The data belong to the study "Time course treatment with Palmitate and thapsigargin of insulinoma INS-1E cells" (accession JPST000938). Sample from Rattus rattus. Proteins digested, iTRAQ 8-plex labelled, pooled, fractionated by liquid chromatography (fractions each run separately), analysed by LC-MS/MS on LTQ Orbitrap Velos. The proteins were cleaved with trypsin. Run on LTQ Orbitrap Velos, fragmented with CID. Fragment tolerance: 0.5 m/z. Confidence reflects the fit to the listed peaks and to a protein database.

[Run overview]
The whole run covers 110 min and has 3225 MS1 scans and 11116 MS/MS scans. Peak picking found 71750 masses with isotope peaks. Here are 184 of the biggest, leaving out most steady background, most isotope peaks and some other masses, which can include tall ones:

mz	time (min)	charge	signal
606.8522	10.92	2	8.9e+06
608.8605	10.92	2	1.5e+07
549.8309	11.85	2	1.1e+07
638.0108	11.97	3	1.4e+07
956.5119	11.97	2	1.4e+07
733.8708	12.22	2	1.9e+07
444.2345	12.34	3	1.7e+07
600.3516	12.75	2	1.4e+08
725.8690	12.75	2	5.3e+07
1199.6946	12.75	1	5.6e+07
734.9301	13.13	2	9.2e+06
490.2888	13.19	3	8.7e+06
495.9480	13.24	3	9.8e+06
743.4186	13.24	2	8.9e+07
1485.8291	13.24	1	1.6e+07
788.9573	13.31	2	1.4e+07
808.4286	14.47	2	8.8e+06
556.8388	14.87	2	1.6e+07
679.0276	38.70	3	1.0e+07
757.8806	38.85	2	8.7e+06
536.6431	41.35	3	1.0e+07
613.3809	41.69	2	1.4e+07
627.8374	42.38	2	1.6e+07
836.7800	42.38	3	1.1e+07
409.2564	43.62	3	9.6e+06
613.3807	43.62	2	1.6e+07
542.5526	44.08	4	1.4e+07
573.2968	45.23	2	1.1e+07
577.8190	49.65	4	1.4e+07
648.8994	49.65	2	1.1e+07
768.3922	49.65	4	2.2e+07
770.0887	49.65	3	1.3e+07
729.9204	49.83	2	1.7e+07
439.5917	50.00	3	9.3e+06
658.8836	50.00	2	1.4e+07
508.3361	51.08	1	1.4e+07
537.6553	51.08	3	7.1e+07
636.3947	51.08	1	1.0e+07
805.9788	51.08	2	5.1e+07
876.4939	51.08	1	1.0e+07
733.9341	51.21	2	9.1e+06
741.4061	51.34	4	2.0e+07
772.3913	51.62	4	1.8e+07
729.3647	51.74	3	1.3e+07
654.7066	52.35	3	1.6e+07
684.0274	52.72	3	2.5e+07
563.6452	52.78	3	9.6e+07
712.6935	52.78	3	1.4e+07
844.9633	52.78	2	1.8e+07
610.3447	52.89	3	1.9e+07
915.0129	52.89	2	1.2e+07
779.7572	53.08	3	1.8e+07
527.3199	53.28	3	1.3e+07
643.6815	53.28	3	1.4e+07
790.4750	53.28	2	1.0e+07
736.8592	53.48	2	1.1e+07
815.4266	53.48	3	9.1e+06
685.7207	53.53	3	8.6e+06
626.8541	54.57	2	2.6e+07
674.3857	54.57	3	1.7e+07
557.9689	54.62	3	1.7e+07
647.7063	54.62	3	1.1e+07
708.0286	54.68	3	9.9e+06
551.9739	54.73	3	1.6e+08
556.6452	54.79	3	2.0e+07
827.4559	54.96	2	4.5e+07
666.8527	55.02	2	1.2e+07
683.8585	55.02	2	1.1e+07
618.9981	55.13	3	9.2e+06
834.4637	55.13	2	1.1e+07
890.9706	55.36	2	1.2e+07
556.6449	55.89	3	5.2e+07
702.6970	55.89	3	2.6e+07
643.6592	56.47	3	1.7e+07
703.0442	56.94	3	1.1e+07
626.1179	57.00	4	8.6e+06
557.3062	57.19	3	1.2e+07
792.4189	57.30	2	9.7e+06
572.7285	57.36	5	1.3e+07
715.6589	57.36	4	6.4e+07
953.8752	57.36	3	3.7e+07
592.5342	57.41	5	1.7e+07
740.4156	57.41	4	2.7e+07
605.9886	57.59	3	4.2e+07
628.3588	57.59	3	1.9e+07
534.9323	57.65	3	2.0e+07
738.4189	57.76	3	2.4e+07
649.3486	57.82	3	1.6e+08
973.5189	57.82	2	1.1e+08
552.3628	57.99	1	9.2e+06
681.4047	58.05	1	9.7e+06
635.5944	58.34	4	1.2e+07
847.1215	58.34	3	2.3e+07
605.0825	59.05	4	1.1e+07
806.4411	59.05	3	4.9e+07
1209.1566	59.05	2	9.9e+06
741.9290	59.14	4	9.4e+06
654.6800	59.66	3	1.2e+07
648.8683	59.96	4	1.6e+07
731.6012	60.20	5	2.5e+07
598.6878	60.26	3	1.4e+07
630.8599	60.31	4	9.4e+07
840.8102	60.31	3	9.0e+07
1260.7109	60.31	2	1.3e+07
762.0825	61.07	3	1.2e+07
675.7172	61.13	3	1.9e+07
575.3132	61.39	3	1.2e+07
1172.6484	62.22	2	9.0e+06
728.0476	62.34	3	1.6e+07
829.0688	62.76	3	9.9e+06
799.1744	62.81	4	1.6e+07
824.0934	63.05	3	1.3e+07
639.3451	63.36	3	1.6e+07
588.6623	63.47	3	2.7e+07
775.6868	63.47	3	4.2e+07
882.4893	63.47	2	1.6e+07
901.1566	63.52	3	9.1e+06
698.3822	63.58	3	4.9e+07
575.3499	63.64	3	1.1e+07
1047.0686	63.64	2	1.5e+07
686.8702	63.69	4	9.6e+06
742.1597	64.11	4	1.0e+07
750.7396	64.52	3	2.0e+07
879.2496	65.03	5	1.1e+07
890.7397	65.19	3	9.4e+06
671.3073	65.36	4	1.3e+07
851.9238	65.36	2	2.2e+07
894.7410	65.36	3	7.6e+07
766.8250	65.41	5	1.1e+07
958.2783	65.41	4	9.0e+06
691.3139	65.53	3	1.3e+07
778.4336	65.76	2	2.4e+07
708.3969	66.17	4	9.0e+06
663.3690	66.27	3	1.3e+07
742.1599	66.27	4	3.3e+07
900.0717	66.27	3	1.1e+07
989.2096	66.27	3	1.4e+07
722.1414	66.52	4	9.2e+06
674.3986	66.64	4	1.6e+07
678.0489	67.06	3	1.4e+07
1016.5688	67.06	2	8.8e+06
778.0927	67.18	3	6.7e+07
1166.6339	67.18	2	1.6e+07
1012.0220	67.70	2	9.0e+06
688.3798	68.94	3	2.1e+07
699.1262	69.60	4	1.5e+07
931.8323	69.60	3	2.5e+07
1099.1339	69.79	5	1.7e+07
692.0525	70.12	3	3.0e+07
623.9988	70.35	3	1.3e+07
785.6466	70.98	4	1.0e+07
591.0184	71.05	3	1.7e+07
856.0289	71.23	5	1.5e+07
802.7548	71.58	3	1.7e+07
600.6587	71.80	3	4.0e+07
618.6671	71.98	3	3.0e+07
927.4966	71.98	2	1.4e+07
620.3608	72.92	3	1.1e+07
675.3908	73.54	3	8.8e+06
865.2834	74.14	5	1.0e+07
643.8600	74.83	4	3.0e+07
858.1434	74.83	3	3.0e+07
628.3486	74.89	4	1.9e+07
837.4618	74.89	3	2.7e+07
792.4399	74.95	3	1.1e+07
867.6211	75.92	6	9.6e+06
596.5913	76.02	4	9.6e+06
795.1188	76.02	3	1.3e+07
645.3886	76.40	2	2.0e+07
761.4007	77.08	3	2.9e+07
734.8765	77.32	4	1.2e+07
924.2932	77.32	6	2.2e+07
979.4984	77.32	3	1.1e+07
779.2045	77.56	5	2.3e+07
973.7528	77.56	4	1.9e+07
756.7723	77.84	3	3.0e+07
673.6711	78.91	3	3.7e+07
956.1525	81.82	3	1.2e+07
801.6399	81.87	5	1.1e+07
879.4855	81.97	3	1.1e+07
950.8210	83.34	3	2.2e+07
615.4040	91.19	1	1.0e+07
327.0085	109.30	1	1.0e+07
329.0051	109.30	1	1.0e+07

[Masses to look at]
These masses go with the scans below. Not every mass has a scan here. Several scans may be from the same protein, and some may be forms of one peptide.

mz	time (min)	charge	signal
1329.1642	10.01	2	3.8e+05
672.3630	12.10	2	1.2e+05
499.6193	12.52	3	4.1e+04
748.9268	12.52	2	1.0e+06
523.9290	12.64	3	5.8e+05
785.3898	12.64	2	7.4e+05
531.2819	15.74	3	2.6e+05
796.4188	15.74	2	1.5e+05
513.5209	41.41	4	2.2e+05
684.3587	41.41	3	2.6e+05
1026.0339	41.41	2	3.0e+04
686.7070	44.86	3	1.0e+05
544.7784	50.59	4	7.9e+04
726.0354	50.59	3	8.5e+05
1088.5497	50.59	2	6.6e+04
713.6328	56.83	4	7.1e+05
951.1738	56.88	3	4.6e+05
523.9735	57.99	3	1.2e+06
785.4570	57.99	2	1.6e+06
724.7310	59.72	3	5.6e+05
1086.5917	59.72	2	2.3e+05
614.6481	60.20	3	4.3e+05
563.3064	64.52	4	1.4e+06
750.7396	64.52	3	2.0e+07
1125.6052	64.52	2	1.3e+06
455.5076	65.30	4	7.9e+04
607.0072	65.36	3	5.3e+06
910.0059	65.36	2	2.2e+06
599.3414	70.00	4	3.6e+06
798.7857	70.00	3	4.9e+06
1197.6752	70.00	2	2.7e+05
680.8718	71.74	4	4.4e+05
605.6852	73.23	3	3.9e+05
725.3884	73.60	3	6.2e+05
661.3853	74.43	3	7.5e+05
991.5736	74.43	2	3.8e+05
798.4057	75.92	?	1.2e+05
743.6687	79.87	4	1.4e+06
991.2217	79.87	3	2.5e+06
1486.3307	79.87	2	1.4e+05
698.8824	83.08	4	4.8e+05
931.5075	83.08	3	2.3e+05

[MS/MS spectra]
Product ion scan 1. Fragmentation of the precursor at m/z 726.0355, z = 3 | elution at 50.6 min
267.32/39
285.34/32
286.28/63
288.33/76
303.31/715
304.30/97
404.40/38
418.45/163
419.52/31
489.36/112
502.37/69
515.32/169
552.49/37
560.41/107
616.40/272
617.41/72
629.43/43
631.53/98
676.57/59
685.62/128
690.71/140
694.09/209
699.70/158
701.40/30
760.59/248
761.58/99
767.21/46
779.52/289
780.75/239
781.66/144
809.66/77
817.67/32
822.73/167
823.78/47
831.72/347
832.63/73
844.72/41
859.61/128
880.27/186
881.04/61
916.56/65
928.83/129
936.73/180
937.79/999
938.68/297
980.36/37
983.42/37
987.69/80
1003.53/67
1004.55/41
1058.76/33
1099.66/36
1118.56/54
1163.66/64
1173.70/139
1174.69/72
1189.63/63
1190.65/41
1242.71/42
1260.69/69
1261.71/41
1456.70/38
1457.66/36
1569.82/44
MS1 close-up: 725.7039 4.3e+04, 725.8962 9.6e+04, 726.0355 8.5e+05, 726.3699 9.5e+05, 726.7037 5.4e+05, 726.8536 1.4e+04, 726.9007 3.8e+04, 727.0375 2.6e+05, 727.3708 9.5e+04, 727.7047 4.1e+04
Peaks accounted for:
303.31  y2 +QR
515.32  y4 +PD
616.40  y5 +T
779.52  y6 +Y
916.56  y7 +H
1003.53  y8 +S
502.37  y8++
1118.56  y9 +D
1189.63  y10 +A
844.72  y15++
489.36  b2 +(+304.21)-IA
631.53  b4 +AA
760.59  b5 +E
859.61  b6 +V
987.69  b7 +Q
1058.76  b8 +A
1173.70  b9 +D
1260.69  b10 +S
699.70  b11++ +H
831.72  b13++ +YT
937.79  b15++ +PD
285.34  y2-H2O
286.28  y2-NH3
1242.71  b10-H2O
690.71  b11-H2O++
822.73  b13-H2O++
928.83  b15-H2O++
418.45  b1 or y3
880.27  b14++ or y16++
617.41  y5 isotope
761.58  b5 isotope
1004.55  y8 isotope
1174.69  b9 isotope
1190.65  y10 isotope
1261.71  b10 isotope
Possible identities:
1. (+304.21)-IAAAEVQADSHYTPDQR, very strong, 99%
From: Tight junction protein 3 (Tjp3, D3Z8G7, Rattus norvegicus)

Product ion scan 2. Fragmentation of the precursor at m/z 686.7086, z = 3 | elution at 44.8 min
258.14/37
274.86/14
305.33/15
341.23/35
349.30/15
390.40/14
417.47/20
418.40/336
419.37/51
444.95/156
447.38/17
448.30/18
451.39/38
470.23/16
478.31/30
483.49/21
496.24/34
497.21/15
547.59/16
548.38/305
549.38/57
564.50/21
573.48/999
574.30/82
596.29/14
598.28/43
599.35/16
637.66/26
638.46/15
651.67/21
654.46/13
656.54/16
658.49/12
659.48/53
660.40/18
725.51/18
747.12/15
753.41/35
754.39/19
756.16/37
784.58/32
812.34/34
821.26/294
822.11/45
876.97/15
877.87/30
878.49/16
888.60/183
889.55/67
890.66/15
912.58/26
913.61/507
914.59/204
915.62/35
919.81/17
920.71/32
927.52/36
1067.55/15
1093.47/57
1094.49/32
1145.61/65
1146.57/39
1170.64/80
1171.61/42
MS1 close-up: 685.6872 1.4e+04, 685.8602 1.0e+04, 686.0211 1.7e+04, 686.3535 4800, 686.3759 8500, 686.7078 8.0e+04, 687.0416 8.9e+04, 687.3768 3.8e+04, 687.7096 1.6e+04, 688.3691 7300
Peaks accounted for:
451.39  y1 +K(+304.21)
548.38  y2 +P
888.60  y5 +PDQ
444.95  y5++
1145.61  y7 +PC(+57.02)
573.48  y7++
821.26  y12++
418.40  b1 +(+304.21)-L
784.58  b5
913.61  b6 +E
1170.64  b8 +PC(+57.02)
756.16  b11++ +PDQ
659.48  y3-NH3
564.50  y7-H2O++
419.37  b1 isotope
549.38  y2 isotope
660.40  y3-NH3 isotope
889.55  y5 isotope
914.59  b6 isotope
1146.57  y7 isotope
1171.61  b8 isotope
Possible identities:
1. (+304.21)-LPPATEPC(+57.02)PDQPK(+304.21), very strong, 99%
From: p21-activated protein kinase-interacting protein 1 (Pak1ip1, F7FPY4, Rattus norvegicus)

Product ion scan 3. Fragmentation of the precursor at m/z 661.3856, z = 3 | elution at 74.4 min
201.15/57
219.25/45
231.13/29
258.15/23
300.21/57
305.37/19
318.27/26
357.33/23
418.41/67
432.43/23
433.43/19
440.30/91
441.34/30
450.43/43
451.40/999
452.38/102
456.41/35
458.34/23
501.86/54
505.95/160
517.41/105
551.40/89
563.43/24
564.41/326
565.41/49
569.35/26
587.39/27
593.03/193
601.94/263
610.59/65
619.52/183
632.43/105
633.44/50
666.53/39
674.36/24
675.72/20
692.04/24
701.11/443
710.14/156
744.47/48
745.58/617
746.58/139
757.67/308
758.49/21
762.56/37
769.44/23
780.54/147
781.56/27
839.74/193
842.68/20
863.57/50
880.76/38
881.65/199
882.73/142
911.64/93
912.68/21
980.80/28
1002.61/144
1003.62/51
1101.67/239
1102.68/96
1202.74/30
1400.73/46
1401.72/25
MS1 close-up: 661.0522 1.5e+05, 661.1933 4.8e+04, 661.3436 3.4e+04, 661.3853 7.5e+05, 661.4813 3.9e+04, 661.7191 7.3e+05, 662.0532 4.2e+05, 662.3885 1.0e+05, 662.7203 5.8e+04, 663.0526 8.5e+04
Peaks accounted for:
451.40  y1 +K(+304.21)
564.41  y2 +L
780.54  y4 +ES
881.65  y5 +T
980.80  y6 +V
619.52  y8++ +PC(+57.02)
418.41  b1 +(+304.21)-L
517.41  b2 +V
632.43  b3 +D
745.58  b4 +L
842.68  b5 +P
1002.61  b6 +C(+57.02)
501.86  b6++
1101.67  b7 +V
551.40  b7++
1202.74  b8 +T
601.94  b8++
666.53  b9++ +E
710.14  b10++ +S
762.56  y4-H2O
863.57  y5-H2O
593.03  b8-H2O++
1400.73  b10-H2O
701.11  b10-H2O++
757.67  b11-H2O++
452.38  y1 isotope
565.41  y2 isotope
746.58  b4 isotope
781.56  y4 isotope
882.73  y5 isotope
1003.62  b6 isotope
1102.68  b7 isotope
1401.72  b10-H2O isotope
Possible identities:
1. (+304.21)-LVDLPC(+57.02)VTESLK(+304.21), very strong, 99%
From: Transcription initiation factor TFIID subunit 7 (Taf7, A0A8I6ABH9, Rattus norvegicus)

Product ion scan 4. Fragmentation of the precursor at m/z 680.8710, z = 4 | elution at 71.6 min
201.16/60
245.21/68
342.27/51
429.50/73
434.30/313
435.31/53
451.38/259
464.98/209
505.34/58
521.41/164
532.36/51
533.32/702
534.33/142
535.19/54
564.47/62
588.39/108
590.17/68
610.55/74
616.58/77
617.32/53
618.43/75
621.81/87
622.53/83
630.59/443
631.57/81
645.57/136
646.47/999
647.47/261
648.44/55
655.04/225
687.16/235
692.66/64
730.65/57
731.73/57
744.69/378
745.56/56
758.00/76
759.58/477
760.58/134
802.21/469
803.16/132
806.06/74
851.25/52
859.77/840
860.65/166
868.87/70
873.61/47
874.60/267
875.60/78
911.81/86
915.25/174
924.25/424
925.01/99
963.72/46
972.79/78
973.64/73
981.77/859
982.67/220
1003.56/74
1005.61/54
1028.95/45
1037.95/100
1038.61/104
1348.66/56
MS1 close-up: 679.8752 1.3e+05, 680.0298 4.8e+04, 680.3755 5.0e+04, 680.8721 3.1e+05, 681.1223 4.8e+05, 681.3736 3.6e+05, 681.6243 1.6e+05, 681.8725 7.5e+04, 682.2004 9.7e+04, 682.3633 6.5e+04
Peaks accounted for:
451.38  y1 +K(+304.21)
588.39  y2 +H
429.50  y4++ +LR
464.98  y5++ +A
521.41  y6++ +I
630.59  y7++ +W(+31.99)
687.16  y8++ +L
744.69  y9++ +D
802.21  y10++ +D
859.77  y11++ +D
924.25  y12++ +E
981.77  y13++ +D
655.04  y13+++
1037.95  y14++ +L
434.30  b1 +(+304.21)-E
533.32  b2 +V
646.47  b3 +L
759.58  b4 +L
874.60  b5 +D
1003.56  b6 +E
617.32  b8++ +DD
1348.66  b9 +D
915.25  y12-H2O++
505.34  a2
618.43  a3
435.31  b1 isotope
534.33  b2 isotope
647.47  b3 isotope
760.58  b4 isotope
875.60  b5 isotope
Possible identities:
1. (+304.21)-EVLLDEDDDLW(+31.99)IALRHK(+304.21), strong, 90%
From: Syntaxin-binding protein 1 (Stxbp1, P61765, Rattus norvegicus)

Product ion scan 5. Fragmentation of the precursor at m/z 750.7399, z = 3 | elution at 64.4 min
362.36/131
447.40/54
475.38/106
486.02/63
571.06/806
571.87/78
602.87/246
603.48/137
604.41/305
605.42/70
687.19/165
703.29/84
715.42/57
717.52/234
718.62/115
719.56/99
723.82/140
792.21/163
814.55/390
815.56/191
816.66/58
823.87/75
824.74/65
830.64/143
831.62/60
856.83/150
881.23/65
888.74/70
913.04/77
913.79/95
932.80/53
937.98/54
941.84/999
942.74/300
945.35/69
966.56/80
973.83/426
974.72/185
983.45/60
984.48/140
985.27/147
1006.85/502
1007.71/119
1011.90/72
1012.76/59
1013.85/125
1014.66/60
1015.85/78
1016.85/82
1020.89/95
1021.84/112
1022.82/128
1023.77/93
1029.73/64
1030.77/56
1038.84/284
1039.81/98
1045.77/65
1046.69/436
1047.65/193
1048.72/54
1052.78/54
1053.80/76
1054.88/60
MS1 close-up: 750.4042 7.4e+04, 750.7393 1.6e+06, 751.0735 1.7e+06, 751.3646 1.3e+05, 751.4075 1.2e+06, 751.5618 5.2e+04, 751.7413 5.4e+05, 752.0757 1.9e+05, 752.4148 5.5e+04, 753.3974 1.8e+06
Peaks accounted for:
814.55  y7
486.02  y8++ +R
602.87  y10++ +M(+15.99)S
888.74  y15++
362.36  b1 +(+304.21)-G
475.38  b2 +L
604.41  b3 +E
830.64  b5 +IL
1046.69  b7 +TD
881.23  b13++
1038.84  b16++ +LSD
447.40  a2
717.52  y6 or b4
605.42  b3 isotope
815.56  y7 isotope
831.62  b5 isotope
1047.65  b7 isotope
Possible identities:
1. (+304.21)-GLEILTDM(+15.99)SRPVQLSDR, very strong, 99%
From: T-complex protein 1 subunit delta (Cct4, Q7TPB1, Rattus norvegicus)

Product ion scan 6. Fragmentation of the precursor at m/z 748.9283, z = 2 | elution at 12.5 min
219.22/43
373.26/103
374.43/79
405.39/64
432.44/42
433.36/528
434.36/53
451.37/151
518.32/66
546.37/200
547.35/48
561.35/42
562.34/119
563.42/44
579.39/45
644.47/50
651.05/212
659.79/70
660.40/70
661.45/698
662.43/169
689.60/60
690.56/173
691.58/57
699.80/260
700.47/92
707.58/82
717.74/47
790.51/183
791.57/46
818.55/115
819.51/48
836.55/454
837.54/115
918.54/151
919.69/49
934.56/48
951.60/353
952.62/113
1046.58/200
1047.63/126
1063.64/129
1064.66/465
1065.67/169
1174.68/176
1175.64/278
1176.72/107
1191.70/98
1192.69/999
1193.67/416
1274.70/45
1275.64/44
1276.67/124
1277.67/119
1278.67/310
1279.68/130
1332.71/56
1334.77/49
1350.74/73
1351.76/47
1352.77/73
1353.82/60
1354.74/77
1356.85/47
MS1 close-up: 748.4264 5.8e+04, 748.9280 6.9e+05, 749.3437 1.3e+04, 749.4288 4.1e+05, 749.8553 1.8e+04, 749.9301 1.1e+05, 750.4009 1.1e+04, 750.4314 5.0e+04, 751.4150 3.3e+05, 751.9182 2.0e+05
Peaks accounted for:
451.37  y1 +K(+304.21)
579.39  y2 +Q
707.58  y3 +Q
836.55  y4 +E
951.60  y5 +D
1064.66  y6 +I
433.36  b1 +(+304.21)-Q
546.37  b2 +I
661.45  b3 +D
790.51  b4 +E
918.54  b5 +Q
1046.58  b6 +Q
561.35  y2-H2O
562.34  y2-NH3
689.60  y3-H2O
690.56  y3-NH3
818.55  y4-H2O
934.56  y5-NH3
644.47  b3-NH3
405.39  a1
518.32  a2
547.35  b2 isotope
563.42  y2-NH3 isotope
662.43  b3 isotope
691.58  y3-NH3 isotope
791.57  b4 isotope
837.54  y4 isotope
919.69  b5 isotope
952.62  y5 isotope
1065.67  y6 isotope
Possible identities:
1. (+304.21)-QIDEQQK(+304.21), very strong, 99%
From: Tousled-like kinase 2 (Tlk2, A0A8I5ZZQ4, Rattus norvegicus)

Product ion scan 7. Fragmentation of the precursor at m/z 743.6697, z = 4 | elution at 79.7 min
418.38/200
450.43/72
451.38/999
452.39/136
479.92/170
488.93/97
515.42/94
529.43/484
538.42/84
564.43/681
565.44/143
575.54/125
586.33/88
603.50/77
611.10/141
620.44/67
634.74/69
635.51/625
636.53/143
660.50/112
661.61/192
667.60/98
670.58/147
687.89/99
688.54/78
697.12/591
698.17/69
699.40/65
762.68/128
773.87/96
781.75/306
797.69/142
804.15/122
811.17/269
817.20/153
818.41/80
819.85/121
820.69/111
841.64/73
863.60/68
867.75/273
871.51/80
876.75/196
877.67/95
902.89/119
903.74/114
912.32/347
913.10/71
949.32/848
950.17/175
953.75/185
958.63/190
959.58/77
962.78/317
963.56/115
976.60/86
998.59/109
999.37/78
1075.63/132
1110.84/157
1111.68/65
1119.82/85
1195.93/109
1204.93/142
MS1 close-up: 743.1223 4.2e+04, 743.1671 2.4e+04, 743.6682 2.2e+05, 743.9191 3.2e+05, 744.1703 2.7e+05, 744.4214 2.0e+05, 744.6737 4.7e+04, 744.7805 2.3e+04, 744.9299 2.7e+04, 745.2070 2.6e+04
Peaks accounted for:
451.38  y1 +K(+304.21)
564.43  y2 +I
635.51  y3 +A
863.60  y5 +EV
667.60  y10++
781.75  y12++ +LD
817.20  y13++ +A
949.32  y15++ +YT
998.59  y16++ +V
418.38  b1 +(+304.21)-I
603.50  b3 +GQ
660.50  b4 +G
976.60  b8
1075.63  b9 +V
762.68  b13++
819.85  b14++ +D
876.75  b15++ +I
912.32  b16++ +A
962.78  b17++ +T
1119.82  b20++ +GQE
1204.93  b22++ +VA
586.33  b3-NH3
958.63  b8-H2O
697.12  b12-H2O++
811.17  b14-H2O++
953.75  b17-H2O++
1110.84  b20-H2O++
1195.93  b22-H2O++
575.54  y8++ or a3
867.75  y14++ or b15-H2O++
452.39  y1 isotope
565.44  y2 isotope
636.53  y3 isotope
Possible identities:
1. (+304.21)-IGQGASGTVYTALDIATGQEVAIK(+304.21), very strong, 99%
From: Serine/threonine-protein kinase PAK 3 (Pak3, Q62829, Rattus norvegicus)

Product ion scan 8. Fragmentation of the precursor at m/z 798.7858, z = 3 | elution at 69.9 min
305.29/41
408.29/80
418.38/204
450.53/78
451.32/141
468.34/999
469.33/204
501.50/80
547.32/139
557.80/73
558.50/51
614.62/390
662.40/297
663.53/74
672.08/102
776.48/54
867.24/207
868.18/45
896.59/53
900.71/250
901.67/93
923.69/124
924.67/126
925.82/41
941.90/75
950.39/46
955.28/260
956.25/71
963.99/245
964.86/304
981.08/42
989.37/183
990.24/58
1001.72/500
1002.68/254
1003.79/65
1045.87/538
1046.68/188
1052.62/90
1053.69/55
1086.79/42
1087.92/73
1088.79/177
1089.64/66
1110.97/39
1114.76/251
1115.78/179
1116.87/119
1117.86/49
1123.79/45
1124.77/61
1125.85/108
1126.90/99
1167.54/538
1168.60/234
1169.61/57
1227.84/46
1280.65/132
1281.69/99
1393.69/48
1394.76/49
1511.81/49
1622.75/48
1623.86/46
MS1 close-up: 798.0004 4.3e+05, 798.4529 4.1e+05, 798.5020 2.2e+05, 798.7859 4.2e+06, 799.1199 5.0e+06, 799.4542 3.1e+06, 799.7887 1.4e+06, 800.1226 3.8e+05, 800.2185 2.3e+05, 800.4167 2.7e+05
Peaks accounted for:
468.34  y4
900.71  y5 +K(+304.21)
1001.72  y6 +T
501.50  y6++
1114.76  y7 +I
557.80  y7++
1227.84  y8 +I
614.62  y8++
672.08  y9++ +D
867.24  y12++ +NFE
924.67  y13++ +D
989.37  y14++ +E
418.38  b1 +(+304.21)-I
547.32  b2 +E
662.40  b3 +D
776.48  b4 +N
1167.54  b7 +FED
1280.65  b8 +I
1393.69  b9 +I
963.99  b11++ +TK(+304.21)
955.28  b11-H2O++
469.33  y4 isotope
663.53  b3 isotope
901.67  y5 isotope
1002.68  y6 isotope
1115.78  y7 isotope
1168.60  b7 isotope
1281.69  b8 isotope
1394.76  b9 isotope
Possible identities:
1. (+304.21)-IEDNFEDIITK(+304.21)PPVR, very strong, 99%
From: Cytoplasmic dynein 1 light intermediate chain 1 (Dync1li1, Q9QXU8, Rattus norvegicus)

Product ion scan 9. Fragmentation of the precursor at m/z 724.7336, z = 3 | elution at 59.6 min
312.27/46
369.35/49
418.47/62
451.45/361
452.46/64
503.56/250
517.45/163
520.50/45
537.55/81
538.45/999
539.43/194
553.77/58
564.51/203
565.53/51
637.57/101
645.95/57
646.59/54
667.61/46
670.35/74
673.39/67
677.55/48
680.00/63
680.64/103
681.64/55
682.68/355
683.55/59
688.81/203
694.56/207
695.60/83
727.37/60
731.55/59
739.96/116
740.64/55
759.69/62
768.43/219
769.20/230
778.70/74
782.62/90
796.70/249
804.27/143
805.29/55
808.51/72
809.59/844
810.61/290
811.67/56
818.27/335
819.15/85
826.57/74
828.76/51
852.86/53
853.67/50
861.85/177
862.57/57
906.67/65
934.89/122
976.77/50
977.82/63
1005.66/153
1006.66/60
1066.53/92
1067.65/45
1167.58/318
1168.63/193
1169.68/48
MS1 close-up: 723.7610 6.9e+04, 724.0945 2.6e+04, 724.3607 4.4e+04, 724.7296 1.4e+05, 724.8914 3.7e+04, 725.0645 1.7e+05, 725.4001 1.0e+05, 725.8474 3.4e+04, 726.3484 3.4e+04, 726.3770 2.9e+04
Peaks accounted for:
451.45  y1 +K(+304.21)
538.45  y2 +S
637.57  y3 +V
694.56  y4 +G
1005.66  y7 +PVD
503.56  y7++
828.76  y12++
418.47  b1 +(+304.21)-L
517.45  b2 +V
680.64  b3 +Y
906.67  b5 +EP
1066.53  b6 +C(+57.02)
1167.58  b7 +T
739.96  b10++ +PVD
768.43  b11++ +G
818.27  b12++ +V
861.85  b13++ +S
520.50  y2-H2O
677.55  y4-NH3
682.68  y10++ or b9++
809.59  y5 or b4
452.46  y1 isotope
539.43  y2 isotope
681.64  b3 isotope
695.60  y4 isotope
1006.66  y7 isotope
1067.65  b6 isotope
1168.63  b7 isotope
Possible identities:
1. (+304.21)-LVYEPC(+57.02)TPVDGVSK(+304.21), very strong, 99%
From: Sidekick cell adhesion molecule 2 (Sdk2, A0A0G2K999, Rattus norvegicus)

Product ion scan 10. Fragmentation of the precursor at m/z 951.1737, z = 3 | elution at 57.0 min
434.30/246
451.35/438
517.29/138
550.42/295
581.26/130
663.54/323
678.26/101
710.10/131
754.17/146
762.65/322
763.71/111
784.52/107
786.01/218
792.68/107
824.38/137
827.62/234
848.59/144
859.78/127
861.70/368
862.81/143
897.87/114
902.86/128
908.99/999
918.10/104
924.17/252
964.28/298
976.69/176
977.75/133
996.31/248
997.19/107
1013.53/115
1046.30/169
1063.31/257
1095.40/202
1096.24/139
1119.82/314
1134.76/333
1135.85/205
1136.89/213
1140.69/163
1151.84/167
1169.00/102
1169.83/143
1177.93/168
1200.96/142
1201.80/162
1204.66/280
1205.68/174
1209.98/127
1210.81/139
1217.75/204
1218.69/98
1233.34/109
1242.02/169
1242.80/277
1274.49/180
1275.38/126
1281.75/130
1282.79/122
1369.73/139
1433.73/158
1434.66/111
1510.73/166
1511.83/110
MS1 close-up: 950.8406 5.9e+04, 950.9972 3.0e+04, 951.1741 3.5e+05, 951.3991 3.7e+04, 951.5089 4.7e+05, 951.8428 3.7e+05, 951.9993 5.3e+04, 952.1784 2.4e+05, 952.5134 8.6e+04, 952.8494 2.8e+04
Peaks accounted for:
451.35  y1 +K(+304.21)
550.42  y2 +V
663.54  y3 +I
762.65  y4 +V
861.70  y5 +V
976.69  y6 +D
1134.76  y8 +GT
1281.75  y9 +M(+15.99)
710.10  y10++ +H
824.38  y12++ +TQ
1209.98  y19++
434.30  b1 +(+304.21)-E
581.26  b2 +M(+15.99)
848.59  b5 +PAV
1204.66  b8 +QLD
1433.73  b10 +TQ
786.01  b11++ +H
859.78  b12++ +M(+15.99)
996.31  b15++ +GTD
1095.40  b17++ +VV
1151.84  b18++ +I
763.71  y4 isotope
862.81  y5 isotope
977.75  y6 isotope
1135.85  y8 isotope
1205.68  b8 isotope
1282.79  y9 isotope
1434.66  b10 isotope
Possible identities:
1. (+304.21)-EM(+15.99)PAVQLDTQHM(+15.99)GTDVVIVK(+304.21), very strong, 99%
From: SPRY domain-containing protein 7 (Spryd7, Q5M7T2, Rattus norvegicus)

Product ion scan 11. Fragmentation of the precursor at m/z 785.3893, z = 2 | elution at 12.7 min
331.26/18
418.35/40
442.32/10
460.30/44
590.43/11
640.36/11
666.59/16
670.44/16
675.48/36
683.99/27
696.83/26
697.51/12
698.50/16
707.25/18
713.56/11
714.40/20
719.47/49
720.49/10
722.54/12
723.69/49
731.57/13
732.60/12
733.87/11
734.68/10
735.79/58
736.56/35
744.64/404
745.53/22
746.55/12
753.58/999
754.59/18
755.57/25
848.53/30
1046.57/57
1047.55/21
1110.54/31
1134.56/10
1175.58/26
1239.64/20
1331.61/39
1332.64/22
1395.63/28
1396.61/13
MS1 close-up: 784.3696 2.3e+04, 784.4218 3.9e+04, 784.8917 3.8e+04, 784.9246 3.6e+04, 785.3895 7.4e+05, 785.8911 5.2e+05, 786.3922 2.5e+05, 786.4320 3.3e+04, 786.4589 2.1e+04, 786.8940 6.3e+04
Peaks accounted for:
331.26  y2 +RR
460.30  y3 +E
418.35  b1 +(+304.21)-L
590.43  b3 +TA
719.47  b4 +E
848.53  b5 +E
1110.54  b7 +M(+15.99)D
1239.64  b8 +E
1395.63  b9 +R
720.49  b4 isotope
1396.61  b9 isotope
Possible identities:
1. (+304.21)-LTAEEM(+15.99)DERR, strong, 90%
From: IQ motif containing GTPase activating protein 1 (Iqgap1, A0A8I6AJK7, Rattus norvegicus)

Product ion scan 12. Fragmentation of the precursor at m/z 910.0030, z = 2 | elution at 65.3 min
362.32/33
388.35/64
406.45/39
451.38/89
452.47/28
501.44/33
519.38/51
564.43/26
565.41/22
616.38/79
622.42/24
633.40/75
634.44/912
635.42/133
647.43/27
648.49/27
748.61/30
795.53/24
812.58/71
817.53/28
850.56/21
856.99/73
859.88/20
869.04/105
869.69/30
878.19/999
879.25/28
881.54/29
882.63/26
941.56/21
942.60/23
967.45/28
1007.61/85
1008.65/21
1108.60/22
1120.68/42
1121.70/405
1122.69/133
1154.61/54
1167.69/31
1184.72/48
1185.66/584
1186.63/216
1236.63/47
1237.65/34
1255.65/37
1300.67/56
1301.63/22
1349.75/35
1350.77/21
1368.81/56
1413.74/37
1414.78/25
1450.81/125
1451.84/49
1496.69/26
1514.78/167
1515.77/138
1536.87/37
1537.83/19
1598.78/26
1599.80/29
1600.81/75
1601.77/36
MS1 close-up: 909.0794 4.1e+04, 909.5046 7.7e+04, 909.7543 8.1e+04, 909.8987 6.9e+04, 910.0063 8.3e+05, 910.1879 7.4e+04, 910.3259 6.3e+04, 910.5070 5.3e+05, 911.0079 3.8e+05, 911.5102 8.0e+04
Peaks accounted for:
451.38  y1 +K(+304.21)
564.43  y2 +L
812.58  y4 +TM(+15.99)
941.56  y5 +E
1185.66  y7 +PF
1300.67  y8 +D
1413.74  y9 +L
406.45  b1 +(+304.21)-T
519.38  b2 +L
634.44  b3 +D
1007.61  b6 +PFE
1108.60  b7 +T
1255.65  b8 +M(+15.99)
1368.81  b9 +L
795.53  y4-NH3
1167.69  y7-H2O
501.44  b2-H2O
616.38  b3-H2O
850.56  a5
452.47  y1 isotope
635.42  b3 isotope
1008.65  b6 isotope
1186.63  y7 isotope
1301.63  y8 isotope
1414.78  y9 isotope
Possible identities:
1. (+304.21)-TLDPFETM(+15.99)LK(+304.21), strong, 90%
From: Cytochrome P450 20A1 (Cyp20a1, Q6P7D4, Rattus norvegicus)

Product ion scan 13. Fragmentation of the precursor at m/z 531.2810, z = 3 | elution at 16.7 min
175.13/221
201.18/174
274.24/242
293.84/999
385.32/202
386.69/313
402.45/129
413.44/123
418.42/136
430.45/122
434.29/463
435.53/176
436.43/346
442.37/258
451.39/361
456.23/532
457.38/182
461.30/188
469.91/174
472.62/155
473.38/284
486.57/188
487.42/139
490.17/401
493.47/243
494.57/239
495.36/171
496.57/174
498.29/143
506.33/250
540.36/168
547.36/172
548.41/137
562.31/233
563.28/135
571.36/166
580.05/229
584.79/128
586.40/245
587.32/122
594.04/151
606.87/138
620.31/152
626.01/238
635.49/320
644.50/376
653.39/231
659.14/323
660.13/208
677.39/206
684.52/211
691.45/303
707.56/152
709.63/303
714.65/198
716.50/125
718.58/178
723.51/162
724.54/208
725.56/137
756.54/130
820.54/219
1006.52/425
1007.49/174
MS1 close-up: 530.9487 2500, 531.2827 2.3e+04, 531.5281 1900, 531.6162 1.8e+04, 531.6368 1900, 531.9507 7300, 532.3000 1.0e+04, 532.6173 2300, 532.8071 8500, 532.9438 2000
Peaks accounted for:
175.13  y1 +R
473.38  y4 +AAR
586.40  y5 +I
293.84  y5++
386.69  y7++ +AD
451.39  y8++ +E
580.05  y10++ +QE
434.29  b1 +(+304.21)-E
562.31  b2 +Q
691.45  b3 +E
820.54  b4 +E
1006.52  b6 +AD
709.63  b10++
587.32  y5 isotope
1007.49  b6 isotope
Possible identities:
1. (+304.21)-EQEEADIAARR, very strong, 99%
From: Sorbin and SH3 domain containing 1 (Sorbs1, A0ABK0LDC1, Rattus norvegicus)

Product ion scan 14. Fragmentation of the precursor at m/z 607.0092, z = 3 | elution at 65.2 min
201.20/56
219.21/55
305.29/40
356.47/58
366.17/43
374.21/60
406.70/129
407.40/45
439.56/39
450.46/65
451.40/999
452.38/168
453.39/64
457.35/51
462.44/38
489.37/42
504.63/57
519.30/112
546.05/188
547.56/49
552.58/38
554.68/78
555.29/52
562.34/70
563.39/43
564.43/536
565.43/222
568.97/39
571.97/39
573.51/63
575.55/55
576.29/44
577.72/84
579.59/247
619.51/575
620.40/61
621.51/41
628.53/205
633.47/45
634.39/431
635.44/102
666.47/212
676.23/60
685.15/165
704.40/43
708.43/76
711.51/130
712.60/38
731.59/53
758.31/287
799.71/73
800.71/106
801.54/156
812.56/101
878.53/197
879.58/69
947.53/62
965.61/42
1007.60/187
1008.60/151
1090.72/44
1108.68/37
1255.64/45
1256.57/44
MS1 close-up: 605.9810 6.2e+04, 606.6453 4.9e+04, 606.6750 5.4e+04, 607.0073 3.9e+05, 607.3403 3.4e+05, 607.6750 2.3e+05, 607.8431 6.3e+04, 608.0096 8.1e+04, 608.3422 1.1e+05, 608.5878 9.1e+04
Same neutral mass as scan 12, at another charge and at about the same time. Shared peaks include that scan's b2, b3, b6, b7, b8, y1, y2 and y4.
Peaks accounted for:
451.40  y1 +K(+304.21)
564.43  y2 +L
711.51  y3 +M(+15.99)
356.47  y3++
812.56  y4 +T
406.70  y4++
519.30  b2 +(+304.21)-TL
634.39  b3 +D
731.59  b4 +P
878.53  b5 +F
1007.60  b6 +E
1108.68  b7 +T
1255.64  b8 +M(+15.99)
628.53  b8++
685.15  b9++ +L
1090.72  b7-H2O
546.05  b7-H2O++
619.51  b8-H2O++
452.38  y1 isotope
565.43  y2 isotope
635.44  b3 isotope
712.60  y3 isotope
879.58  b5 isotope
1008.60  b6 isotope
1256.57  b8 isotope
Possible identities:
1. (+304.21)-TLDPFETM(+15.99)LK(+304.21), very strong, 99%
From: Cytochrome P450 20A1 (Cyp20a1, Q6P7D4, Rattus norvegicus)

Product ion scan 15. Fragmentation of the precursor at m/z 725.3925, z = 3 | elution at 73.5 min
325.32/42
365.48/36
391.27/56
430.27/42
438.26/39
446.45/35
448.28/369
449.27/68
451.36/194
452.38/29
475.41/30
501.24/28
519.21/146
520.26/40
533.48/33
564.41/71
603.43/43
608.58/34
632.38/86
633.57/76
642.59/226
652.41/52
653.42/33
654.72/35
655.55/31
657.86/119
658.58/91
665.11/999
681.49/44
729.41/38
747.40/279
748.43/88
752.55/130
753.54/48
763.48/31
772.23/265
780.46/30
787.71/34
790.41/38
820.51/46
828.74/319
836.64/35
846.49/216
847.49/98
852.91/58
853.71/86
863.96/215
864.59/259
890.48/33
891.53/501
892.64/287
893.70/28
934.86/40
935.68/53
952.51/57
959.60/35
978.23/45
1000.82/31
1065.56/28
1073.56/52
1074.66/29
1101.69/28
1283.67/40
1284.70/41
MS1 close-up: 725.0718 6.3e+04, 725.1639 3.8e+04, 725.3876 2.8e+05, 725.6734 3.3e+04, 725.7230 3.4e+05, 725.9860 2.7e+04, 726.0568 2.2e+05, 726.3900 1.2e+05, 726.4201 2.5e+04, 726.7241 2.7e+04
Peaks accounted for:
391.27  y3 +SER
448.28  y4 +G
519.21  y5 +A
632.38  y6 +L
747.40  y7 +D
846.49  y8 +V
959.60  y9 +L
1073.56  y10 +N
1283.67  y12 +PL
642.59  y12++
475.41  b2 +(+304.21)-GL
603.43  b3 +Q
763.48  b4 +C(+57.02)
820.51  b5 +G
891.53  b6 +A
1101.69  b8 +PL
665.11  b10++ +NL
772.23  b12++ +VD
828.74  b13++ +L
863.96  b14++ +A
430.27  y4-H2O
501.24  y5-H2O
729.41  y7-H2O
449.27  y4 isotope
520.26  y5 isotope
748.43  y7 isotope
847.49  y8 isotope
1074.66  y10 isotope
1284.70  y12 isotope
Possible identities:
1. (+304.21)-GLQC(+57.02)GAPLNLVDLAGSER, strong, 90%
From: Kinesin-like protein KIFC1 (Kifc1, Q5XI63, Rattus norvegicus)

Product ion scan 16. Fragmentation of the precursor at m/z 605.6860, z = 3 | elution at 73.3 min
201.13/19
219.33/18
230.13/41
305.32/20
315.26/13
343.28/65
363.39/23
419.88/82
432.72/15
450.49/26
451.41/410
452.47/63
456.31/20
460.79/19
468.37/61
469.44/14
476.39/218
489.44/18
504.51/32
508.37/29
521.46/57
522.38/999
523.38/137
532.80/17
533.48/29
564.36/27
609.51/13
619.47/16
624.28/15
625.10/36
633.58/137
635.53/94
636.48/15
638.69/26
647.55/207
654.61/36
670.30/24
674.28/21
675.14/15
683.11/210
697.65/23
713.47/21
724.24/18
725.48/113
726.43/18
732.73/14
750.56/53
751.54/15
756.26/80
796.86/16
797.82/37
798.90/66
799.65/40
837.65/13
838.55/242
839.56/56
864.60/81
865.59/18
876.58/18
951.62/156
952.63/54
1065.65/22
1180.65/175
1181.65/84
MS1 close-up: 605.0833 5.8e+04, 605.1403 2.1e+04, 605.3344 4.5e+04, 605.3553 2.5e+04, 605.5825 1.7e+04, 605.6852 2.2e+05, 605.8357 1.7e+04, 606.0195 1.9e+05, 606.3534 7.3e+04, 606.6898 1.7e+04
Peaks accounted for:
451.41  y1 +K(+304.21)
522.38  y2 +A
635.53  y3 +I
750.56  y4 +D
864.60  y5 +N
468.37  b1 +(+304.21)-Y
725.48  b3 +QE
838.55  b4 +L
419.88  b4++
951.62  b5 +I
476.39  b5++
1065.65  b6 +N
533.48  b6++
1180.65  b7 +D
647.55  b8++ +I
683.11  b9++ +A
504.51  y2-H2O
452.47  y1 isotope
469.44  b1 isotope
523.38  y2 isotope
636.48  y3 isotope
726.43  b3 isotope
751.54  y4 isotope
839.56  b4 isotope
865.59  y5 isotope
952.63  b5 isotope
1181.65  b7 isotope
Possible identities:
1. (+304.21)-YQELINDIAK(+304.21), very strong, 99%
From: IQ motif containing GTPase activating protein 1 (Iqgap1, A0A8I6AJK7, Rattus norvegicus)

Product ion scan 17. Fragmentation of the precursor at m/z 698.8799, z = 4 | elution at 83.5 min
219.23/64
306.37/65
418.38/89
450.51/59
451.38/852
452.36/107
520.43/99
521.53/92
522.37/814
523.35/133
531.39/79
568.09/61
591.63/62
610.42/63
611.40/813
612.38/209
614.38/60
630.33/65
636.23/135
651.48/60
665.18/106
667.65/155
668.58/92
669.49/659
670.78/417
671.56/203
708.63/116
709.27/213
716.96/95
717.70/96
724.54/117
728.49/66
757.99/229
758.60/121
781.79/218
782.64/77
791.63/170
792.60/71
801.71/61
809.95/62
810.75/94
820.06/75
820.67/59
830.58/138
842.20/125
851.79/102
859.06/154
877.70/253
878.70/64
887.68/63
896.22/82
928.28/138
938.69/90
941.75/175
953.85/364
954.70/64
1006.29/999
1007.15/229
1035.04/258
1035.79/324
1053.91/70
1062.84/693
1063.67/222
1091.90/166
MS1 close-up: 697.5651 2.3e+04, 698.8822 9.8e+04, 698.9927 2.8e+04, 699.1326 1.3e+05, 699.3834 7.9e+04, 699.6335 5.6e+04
Peaks accounted for:
451.38  y1 +K(+304.21)
522.37  y2 +A
669.49  y3 +F
820.06  y12++
928.28  y14++ +TD
418.38  b1 +(+304.21)-I
531.39  b2 +I
938.69  b5 +M(+15.99)LF
842.20  b12++
941.75  b14++ +AQ
1006.29  b15++ +E
1062.84  b16++ +I
651.48  y3-H2O
520.43  y6++ or b6++
791.63  b4 or y11++
877.70  y13++ or b13++
452.36  y1 isotope
523.35  y2 isotope
Possible identities:
1. (+304.21)-IIM(+15.99)LFTDGGEERAQEIFAK(+304.21), very strong, 99%
From: Calcium voltage-gated channel auxiliary subunit alpha2delta 1 (Cacna2d1, A0A0G2K8L7, Rattus norvegicus)

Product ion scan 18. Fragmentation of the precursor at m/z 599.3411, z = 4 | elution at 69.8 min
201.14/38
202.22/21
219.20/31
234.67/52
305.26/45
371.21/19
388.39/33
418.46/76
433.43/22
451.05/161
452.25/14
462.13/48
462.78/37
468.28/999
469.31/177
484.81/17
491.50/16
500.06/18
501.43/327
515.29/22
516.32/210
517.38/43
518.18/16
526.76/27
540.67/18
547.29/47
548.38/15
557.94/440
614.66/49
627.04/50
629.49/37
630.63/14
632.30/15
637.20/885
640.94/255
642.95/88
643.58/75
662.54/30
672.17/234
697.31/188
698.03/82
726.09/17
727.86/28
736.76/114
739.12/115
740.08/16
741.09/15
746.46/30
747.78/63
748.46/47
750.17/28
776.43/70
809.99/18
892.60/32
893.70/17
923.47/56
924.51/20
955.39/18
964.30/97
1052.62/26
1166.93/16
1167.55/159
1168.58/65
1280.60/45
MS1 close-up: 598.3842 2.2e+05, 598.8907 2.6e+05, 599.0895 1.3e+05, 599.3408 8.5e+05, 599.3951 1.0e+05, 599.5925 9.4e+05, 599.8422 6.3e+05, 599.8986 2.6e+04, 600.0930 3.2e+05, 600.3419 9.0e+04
The same neutral mass as scan 8, in a different charge state and at about the same time. The peaks in common include scan 8's b7, b8, b11++, y4, y6++, y7++, y8++ and y9++.
Peaks accounted for:
371.21  y3 +PVR
468.28  y4 +P
234.67  y4++
451.05  y5++ +K(+304.21)
501.43  y6++ +T
557.94  y7++ +I
614.66  y8++ +I
672.17  y9++ +D
736.76  y10++ +E
547.29  b2 +(+304.21)-IE
776.43  b4 +DN
923.47  b5 +F
1167.55  b7 +ED
1280.60  b8 +I
640.94  b8++
697.31  b9++ +I
964.30  b11++ +TK(+304.21)
739.12  b10-H2O++
469.31  y4 isotope
548.38  b2 isotope
1168.58  b7 isotope
Possible identities:
1. (+304.21)-IEDNFEDIITK(+304.21)PPVR, very strong, 99%
From: Cytoplasmic dynein 1 light intermediate chain 1 (Dync1li1, Q9QXU8, Rattus norvegicus)

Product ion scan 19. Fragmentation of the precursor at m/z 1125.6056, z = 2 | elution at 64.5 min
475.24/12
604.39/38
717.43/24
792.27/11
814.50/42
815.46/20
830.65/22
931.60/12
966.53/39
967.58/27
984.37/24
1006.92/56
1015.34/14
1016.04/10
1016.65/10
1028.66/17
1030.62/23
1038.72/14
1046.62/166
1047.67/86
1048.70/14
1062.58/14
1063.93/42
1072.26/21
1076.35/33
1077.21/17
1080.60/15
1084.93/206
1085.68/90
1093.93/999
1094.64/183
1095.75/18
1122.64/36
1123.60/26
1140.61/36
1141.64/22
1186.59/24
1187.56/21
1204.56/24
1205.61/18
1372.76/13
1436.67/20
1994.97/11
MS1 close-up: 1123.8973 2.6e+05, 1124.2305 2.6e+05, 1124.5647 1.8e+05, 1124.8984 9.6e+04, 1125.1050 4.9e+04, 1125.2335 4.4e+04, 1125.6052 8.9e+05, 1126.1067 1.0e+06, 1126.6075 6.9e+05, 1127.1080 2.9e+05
Same neutral mass as scan 5, in a different charge state and at about the same time. Recurring here: that scan's b3, b5, b7 and y7.
Peaks accounted for:
814.50  y7
1204.56  y10 +M(+15.99)SR
604.39  b3 +(+304.21)-GLE
830.65  b5 +IL
931.60  b6 +T
1046.62  b7 +D
1186.59  y10-H2O
1028.66  b7-H2O
815.46  y7 isotope
1047.67  b7 isotope
1205.61  y10 isotope
Possible identities:
1. (+304.21)-GLEILTDM(+15.99)SRPVQLSDR, strong, 90%
From: T-complex protein 1 subunit delta (Cct4, Q7TPB1, Rattus norvegicus)

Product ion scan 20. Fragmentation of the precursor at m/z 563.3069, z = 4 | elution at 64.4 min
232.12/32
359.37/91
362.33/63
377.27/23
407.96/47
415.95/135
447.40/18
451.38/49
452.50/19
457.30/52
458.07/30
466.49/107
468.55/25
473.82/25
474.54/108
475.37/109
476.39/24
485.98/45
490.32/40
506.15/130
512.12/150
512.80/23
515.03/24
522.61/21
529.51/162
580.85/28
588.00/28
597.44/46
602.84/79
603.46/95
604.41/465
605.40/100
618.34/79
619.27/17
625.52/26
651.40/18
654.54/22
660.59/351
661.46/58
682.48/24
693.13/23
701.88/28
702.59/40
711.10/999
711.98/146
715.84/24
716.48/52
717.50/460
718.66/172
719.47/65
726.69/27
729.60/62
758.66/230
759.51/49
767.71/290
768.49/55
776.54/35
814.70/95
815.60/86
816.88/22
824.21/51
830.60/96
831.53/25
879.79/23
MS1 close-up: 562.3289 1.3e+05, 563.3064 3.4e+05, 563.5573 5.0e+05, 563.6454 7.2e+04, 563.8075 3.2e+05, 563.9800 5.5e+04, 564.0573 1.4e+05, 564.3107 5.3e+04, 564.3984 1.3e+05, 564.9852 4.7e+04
Same neutral mass as scan 5, at another charge and at about the same time. The peaks in common include scan 5's b1, b2, b3, b5, y8++ and y10++.
Peaks accounted for:
377.27  y3 +SDR
490.32  y4 +L
618.34  y5 +Q
485.98  y8++ +RPV
529.51  y9++ +S
602.84  y10++ +M(+15.99)
660.59  y11++ +D
711.10  y12++ +T
474.54  y12+++
512.12  y13+++ +L
362.33  b1 +(+304.21)-G
475.37  b2 +L
604.41  b3 +E
830.60  b5 +IL
415.95  b5++
466.49  b6++ +T
597.44  b8++ +DM(+15.99)
447.40  a2
359.37  y6++ or b4++
717.50  b4 or y6
758.66  b11-H2O++ or y13-H2O++
767.71  b11++ or y13++
476.39  b2 isotope
605.40  b3 isotope
619.27  y5 isotope
831.53  b5 isotope
Possible identities:
1. (+304.21)-GLEILTDM(+15.99)SRPVQLSDR, very strong, 99%
From: T-complex protein 1 subunit delta (Cct4, Q7TPB1, Rattus norvegicus)

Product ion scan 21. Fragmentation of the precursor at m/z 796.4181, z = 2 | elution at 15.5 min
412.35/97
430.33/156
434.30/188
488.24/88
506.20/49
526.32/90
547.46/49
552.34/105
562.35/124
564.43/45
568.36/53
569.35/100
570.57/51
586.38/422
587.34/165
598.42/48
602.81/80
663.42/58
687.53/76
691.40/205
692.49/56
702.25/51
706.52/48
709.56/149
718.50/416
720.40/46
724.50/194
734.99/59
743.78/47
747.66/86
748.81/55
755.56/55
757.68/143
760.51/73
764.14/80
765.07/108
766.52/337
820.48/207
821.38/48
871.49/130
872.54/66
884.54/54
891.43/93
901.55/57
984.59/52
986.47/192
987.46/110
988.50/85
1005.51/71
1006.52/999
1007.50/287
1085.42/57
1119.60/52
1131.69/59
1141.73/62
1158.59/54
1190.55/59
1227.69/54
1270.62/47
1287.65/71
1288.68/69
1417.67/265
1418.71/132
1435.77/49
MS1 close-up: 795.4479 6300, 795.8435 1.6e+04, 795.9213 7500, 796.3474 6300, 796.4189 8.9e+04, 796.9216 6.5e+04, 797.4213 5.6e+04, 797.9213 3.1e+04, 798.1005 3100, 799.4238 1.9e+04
Same neutral mass as scan 13, at another charge. The peaks in common include that scan's b1, b2, b3, b4, b6, b10++ and y5.
Peaks accounted for:
586.38  y5
901.55  y8 +EAD
1158.59  y10 +QE
434.30  b1 +(+304.21)-E
562.35  b2 +Q
691.40  b3 +E
820.48  b4 +E
891.43  b5 +A
1006.52  b6 +D
1119.60  b7 +I
1190.55  b8 +A
1417.67  b10 +AR
709.56  b10++
568.36  y5-H2O
569.35  y5-NH3
884.54  y8-NH3
663.42  a3
587.34  y5 isotope
692.49  b3 isotope
821.38  b4 isotope
1007.50  b6 isotope
1418.71  b10 isotope
Possible identities:
1. (+304.21)-EQEEADIAARR, very strong, 99%
From: Sorbin and SH3 domain containing 1 (Sorbs1, A0ABK0LDC1, Rattus norvegicus)

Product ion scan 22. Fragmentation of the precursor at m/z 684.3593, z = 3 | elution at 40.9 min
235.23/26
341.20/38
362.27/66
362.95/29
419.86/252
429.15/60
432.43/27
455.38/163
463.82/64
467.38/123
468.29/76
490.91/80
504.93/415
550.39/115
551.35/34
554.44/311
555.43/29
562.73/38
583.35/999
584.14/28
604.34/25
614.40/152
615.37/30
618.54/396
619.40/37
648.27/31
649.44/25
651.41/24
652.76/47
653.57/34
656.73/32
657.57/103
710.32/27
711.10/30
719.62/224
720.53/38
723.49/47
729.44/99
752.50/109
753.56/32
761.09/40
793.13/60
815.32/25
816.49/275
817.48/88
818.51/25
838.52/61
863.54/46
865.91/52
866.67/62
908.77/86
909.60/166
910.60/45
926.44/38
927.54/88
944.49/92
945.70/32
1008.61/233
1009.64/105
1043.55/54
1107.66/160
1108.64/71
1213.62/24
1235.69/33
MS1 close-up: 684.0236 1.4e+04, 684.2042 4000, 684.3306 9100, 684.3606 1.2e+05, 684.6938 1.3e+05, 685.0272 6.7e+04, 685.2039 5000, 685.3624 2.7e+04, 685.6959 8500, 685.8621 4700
Peaks accounted for:
614.40  y2 +M(+31.99)K(+304.21)
729.44  y3 +D
816.49  y4 +S
944.49  y5 +Q
1043.55  y6 +V
1213.62  y8 +AV
723.49  b3 +(+304.21)-RFD
362.27  b3++
838.52  b4 +D
419.86  b4++
909.60  b5 +A
455.38  b5++
1008.61  b6 +V
504.93  b6++
1107.66  b7 +V
554.44  b7++
1235.69  b8 +Q
618.54  b8++
719.62  b10++ +SD
926.44  y5-H2O
927.54  y5-NH3
615.37  y2 isotope
817.48  y4 isotope
910.60  b5 isotope
1009.64  b6 isotope
1108.64  b7 isotope
Possible identities:
1. (+304.21)-RFDDAVVQSDM(+31.99)K(+304.21), strong, 90%
From: Heat shock cognate 71 kDa protein (Hspa8, P63018, Rattus norvegicus)

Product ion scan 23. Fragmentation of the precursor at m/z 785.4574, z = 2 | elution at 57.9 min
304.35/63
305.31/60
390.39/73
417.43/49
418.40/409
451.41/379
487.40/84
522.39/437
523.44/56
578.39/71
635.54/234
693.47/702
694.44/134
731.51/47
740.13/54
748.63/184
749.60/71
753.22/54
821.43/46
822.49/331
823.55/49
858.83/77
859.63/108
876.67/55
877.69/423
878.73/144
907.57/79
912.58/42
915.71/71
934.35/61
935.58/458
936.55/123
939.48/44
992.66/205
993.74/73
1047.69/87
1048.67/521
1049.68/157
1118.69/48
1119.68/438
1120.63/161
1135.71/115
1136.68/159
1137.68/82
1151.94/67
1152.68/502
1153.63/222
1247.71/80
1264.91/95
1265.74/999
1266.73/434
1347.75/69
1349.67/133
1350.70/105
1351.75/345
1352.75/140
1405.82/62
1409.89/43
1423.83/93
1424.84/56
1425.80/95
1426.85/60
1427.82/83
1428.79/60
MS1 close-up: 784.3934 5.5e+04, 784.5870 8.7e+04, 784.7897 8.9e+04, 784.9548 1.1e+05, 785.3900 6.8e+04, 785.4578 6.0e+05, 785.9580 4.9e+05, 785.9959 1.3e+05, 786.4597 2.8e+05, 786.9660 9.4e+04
Peaks accounted for:
451.41  y1 +K(+304.21)
522.39  y2 +A
635.54  y3 +I
748.63  y4 +L
877.69  y5 +E
992.66  y6 +D
1152.68  y7 +C(+57.02)
418.40  b1 +(+304.21)-I
578.39  b2 +C(+57.02)
693.47  b3 +D
822.49  b4 +E
935.58  b5 +L
1048.67  b6 +I
1119.68  b7 +A
731.51  y4-NH3
859.63  y5-H2O
1135.71  y7-NH3
390.39  a1
907.57  a5
523.44  y2 isotope
694.44  b3 isotope
749.60  y4 isotope
823.55  b4 isotope
878.73  y5 isotope
936.55  b5 isotope
993.74  y6 isotope
1049.68  b6 isotope
1120.63  b7 isotope
1153.63  y7 isotope
Possible identities:
1. (+304.21)-IC(+57.02)DELIAK(+304.21), very strong, 99%
From: Transforming, acidic coiled-coil containing protein 3, isoform CRA_a (Tacc3, A6IK54, Rattus norvegicus)

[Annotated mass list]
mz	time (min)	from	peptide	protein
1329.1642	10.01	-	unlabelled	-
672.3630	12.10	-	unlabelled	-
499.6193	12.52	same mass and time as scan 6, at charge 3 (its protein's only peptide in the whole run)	(+304.21)-QIDEQQK(+304.21)	Tlk2 (rests on one peptide)
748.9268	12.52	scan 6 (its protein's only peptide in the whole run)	(+304.21)-QIDEQQK(+304.21)	Tlk2 (rests on one peptide)
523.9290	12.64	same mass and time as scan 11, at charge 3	(+304.21)-LTAEEM(+15.99)DERR	Iqgap1
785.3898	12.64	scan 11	(+304.21)-LTAEEM(+15.99)DERR	Iqgap1
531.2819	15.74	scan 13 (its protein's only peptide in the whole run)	(+304.21)-EQEEADIAARR	Sorbs1 (rests on one peptide)
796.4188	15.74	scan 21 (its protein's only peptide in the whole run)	(+304.21)-EQEEADIAARR	Sorbs1 (rests on one peptide)
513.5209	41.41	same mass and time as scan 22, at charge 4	(+304.21)-RFDDAVVQSDM(+31.99)K(+304.21)	Hspa8
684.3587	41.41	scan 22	(+304.21)-RFDDAVVQSDM(+31.99)K(+304.21)	Hspa8
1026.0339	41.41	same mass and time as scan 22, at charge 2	(+304.21)-RFDDAVVQSDM(+31.99)K(+304.21)	Hspa8
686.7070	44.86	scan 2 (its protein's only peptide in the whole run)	(+304.21)-LPPATEPC(+57.02)PDQPK(+304.21)	Pak1ip1 (rests on one peptide)
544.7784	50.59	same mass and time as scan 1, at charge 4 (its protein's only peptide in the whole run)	(+304.21)-IAAAEVQADSHYTPDQR	Tjp3 (rests on one peptide)
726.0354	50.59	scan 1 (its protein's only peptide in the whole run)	(+304.21)-IAAAEVQADSHYTPDQR	Tjp3 (rests on one peptide)
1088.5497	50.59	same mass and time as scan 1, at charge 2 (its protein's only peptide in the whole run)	(+304.21)-IAAAEVQADSHYTPDQR	Tjp3 (rests on one peptide)
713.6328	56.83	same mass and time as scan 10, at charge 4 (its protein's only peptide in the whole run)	(+304.21)-EM(+15.99)PAVQLDTQHM(+15.99)GTDVVIVK(+304.21)	Spryd7 (rests on one peptide)
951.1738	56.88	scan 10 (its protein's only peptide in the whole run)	(+304.21)-EM(+15.99)PAVQLDTQHM(+15.99)GTDVVIVK(+304.21)	Spryd7 (rests on one peptide)
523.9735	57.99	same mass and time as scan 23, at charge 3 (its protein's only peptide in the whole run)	(+304.21)-IC(+57.02)DELIAK(+304.21)	Tacc3 (rests on one peptide)
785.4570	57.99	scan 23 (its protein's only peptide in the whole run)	(+304.21)-IC(+57.02)DELIAK(+304.21)	Tacc3 (rests on one peptide)
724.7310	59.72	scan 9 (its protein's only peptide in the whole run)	(+304.21)-LVYEPC(+57.02)TPVDGVSK(+304.21)	Sdk2 (rests on one peptide)
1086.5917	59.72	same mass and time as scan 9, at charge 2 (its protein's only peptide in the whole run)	(+304.21)-LVYEPC(+57.02)TPVDGVSK(+304.21)	Sdk2 (rests on one peptide)
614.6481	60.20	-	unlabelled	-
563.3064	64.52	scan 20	(+304.21)-GLEILTDM(+15.99)SRPVQLSDR	Cct4
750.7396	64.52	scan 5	(+304.21)-GLEILTDM(+15.99)SRPVQLSDR	Cct4
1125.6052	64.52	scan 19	(+304.21)-GLEILTDM(+15.99)SRPVQLSDR	Cct4
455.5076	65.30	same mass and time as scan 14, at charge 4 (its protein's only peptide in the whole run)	(+304.21)-TLDPFETM(+15.99)LK(+304.21)	Cyp20a1 (rests on one peptide)
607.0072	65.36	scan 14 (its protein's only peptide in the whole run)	(+304.21)-TLDPFETM(+15.99)LK(+304.21)	Cyp20a1 (rests on one peptide)
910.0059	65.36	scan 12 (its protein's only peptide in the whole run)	(+304.21)-TLDPFETM(+15.99)LK(+304.21)	Cyp20a1 (rests on one peptide)
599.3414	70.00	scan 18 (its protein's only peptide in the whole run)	(+304.21)-IEDNFEDIITK(+304.21)PPVR	Dync1li1 (rests on one peptide)
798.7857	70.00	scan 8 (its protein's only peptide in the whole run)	(+304.21)-IEDNFEDIITK(+304.21)PPVR	Dync1li1 (rests on one peptide)
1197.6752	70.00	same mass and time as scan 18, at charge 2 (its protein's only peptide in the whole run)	(+304.21)-IEDNFEDIITK(+304.21)PPVR	Dync1li1 (rests on one peptide)
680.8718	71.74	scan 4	(+304.21)-EVLLDEDDDLW(+31.99)IALRHK(+304.21)	Stxbp1
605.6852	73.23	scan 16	(+304.21)-YQELINDIAK(+304.21)	Iqgap1
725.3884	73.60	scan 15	(+304.21)-GLQC(+57.02)GAPLNLVDLAGSER	Kifc1
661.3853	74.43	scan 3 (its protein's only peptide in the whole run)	(+304.21)-LVDLPC(+57.02)VTESLK(+304.21)	Taf7 (rests on one peptide)
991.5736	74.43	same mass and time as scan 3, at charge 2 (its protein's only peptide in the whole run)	(+304.21)-LVDLPC(+57.02)VTESLK(+304.21)	Taf7 (rests on one peptide)
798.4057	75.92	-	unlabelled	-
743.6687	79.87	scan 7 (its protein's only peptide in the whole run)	(+304.21)-IGQGASGTVYTALDIATGQEVAIK(+304.21)	Pak3 (rests on one peptide)
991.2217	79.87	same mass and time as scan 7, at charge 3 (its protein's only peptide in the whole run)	(+304.21)-IGQGASGTVYTALDIATGQEVAIK(+304.21)	Pak3 (rests on one peptide)
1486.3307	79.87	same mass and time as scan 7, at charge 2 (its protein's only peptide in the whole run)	(+304.21)-IGQGASGTVYTALDIATGQEVAIK(+304.21)	Pak3 (rests on one peptide)
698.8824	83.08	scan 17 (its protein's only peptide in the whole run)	(+304.21)-IIM(+15.99)LFTDGGEERAQEIFAK(+304.21)	Cacna2d1 (rests on one peptide)
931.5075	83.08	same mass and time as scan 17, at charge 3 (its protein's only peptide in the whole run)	(+304.21)-IIM(+15.99)LFTDGGEERAQEIFAK(+304.21)	Cacna2d1 (rests on one peptide)

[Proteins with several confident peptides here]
- Scans 11 and 16: 2 peptides of IQ motif containing GTPase activating protein 1 (Iqgap1, A0A8I6AJK7, Rattus norvegicus). These scans cover residues 145-154 and 1597-1606 of its 1776 residues.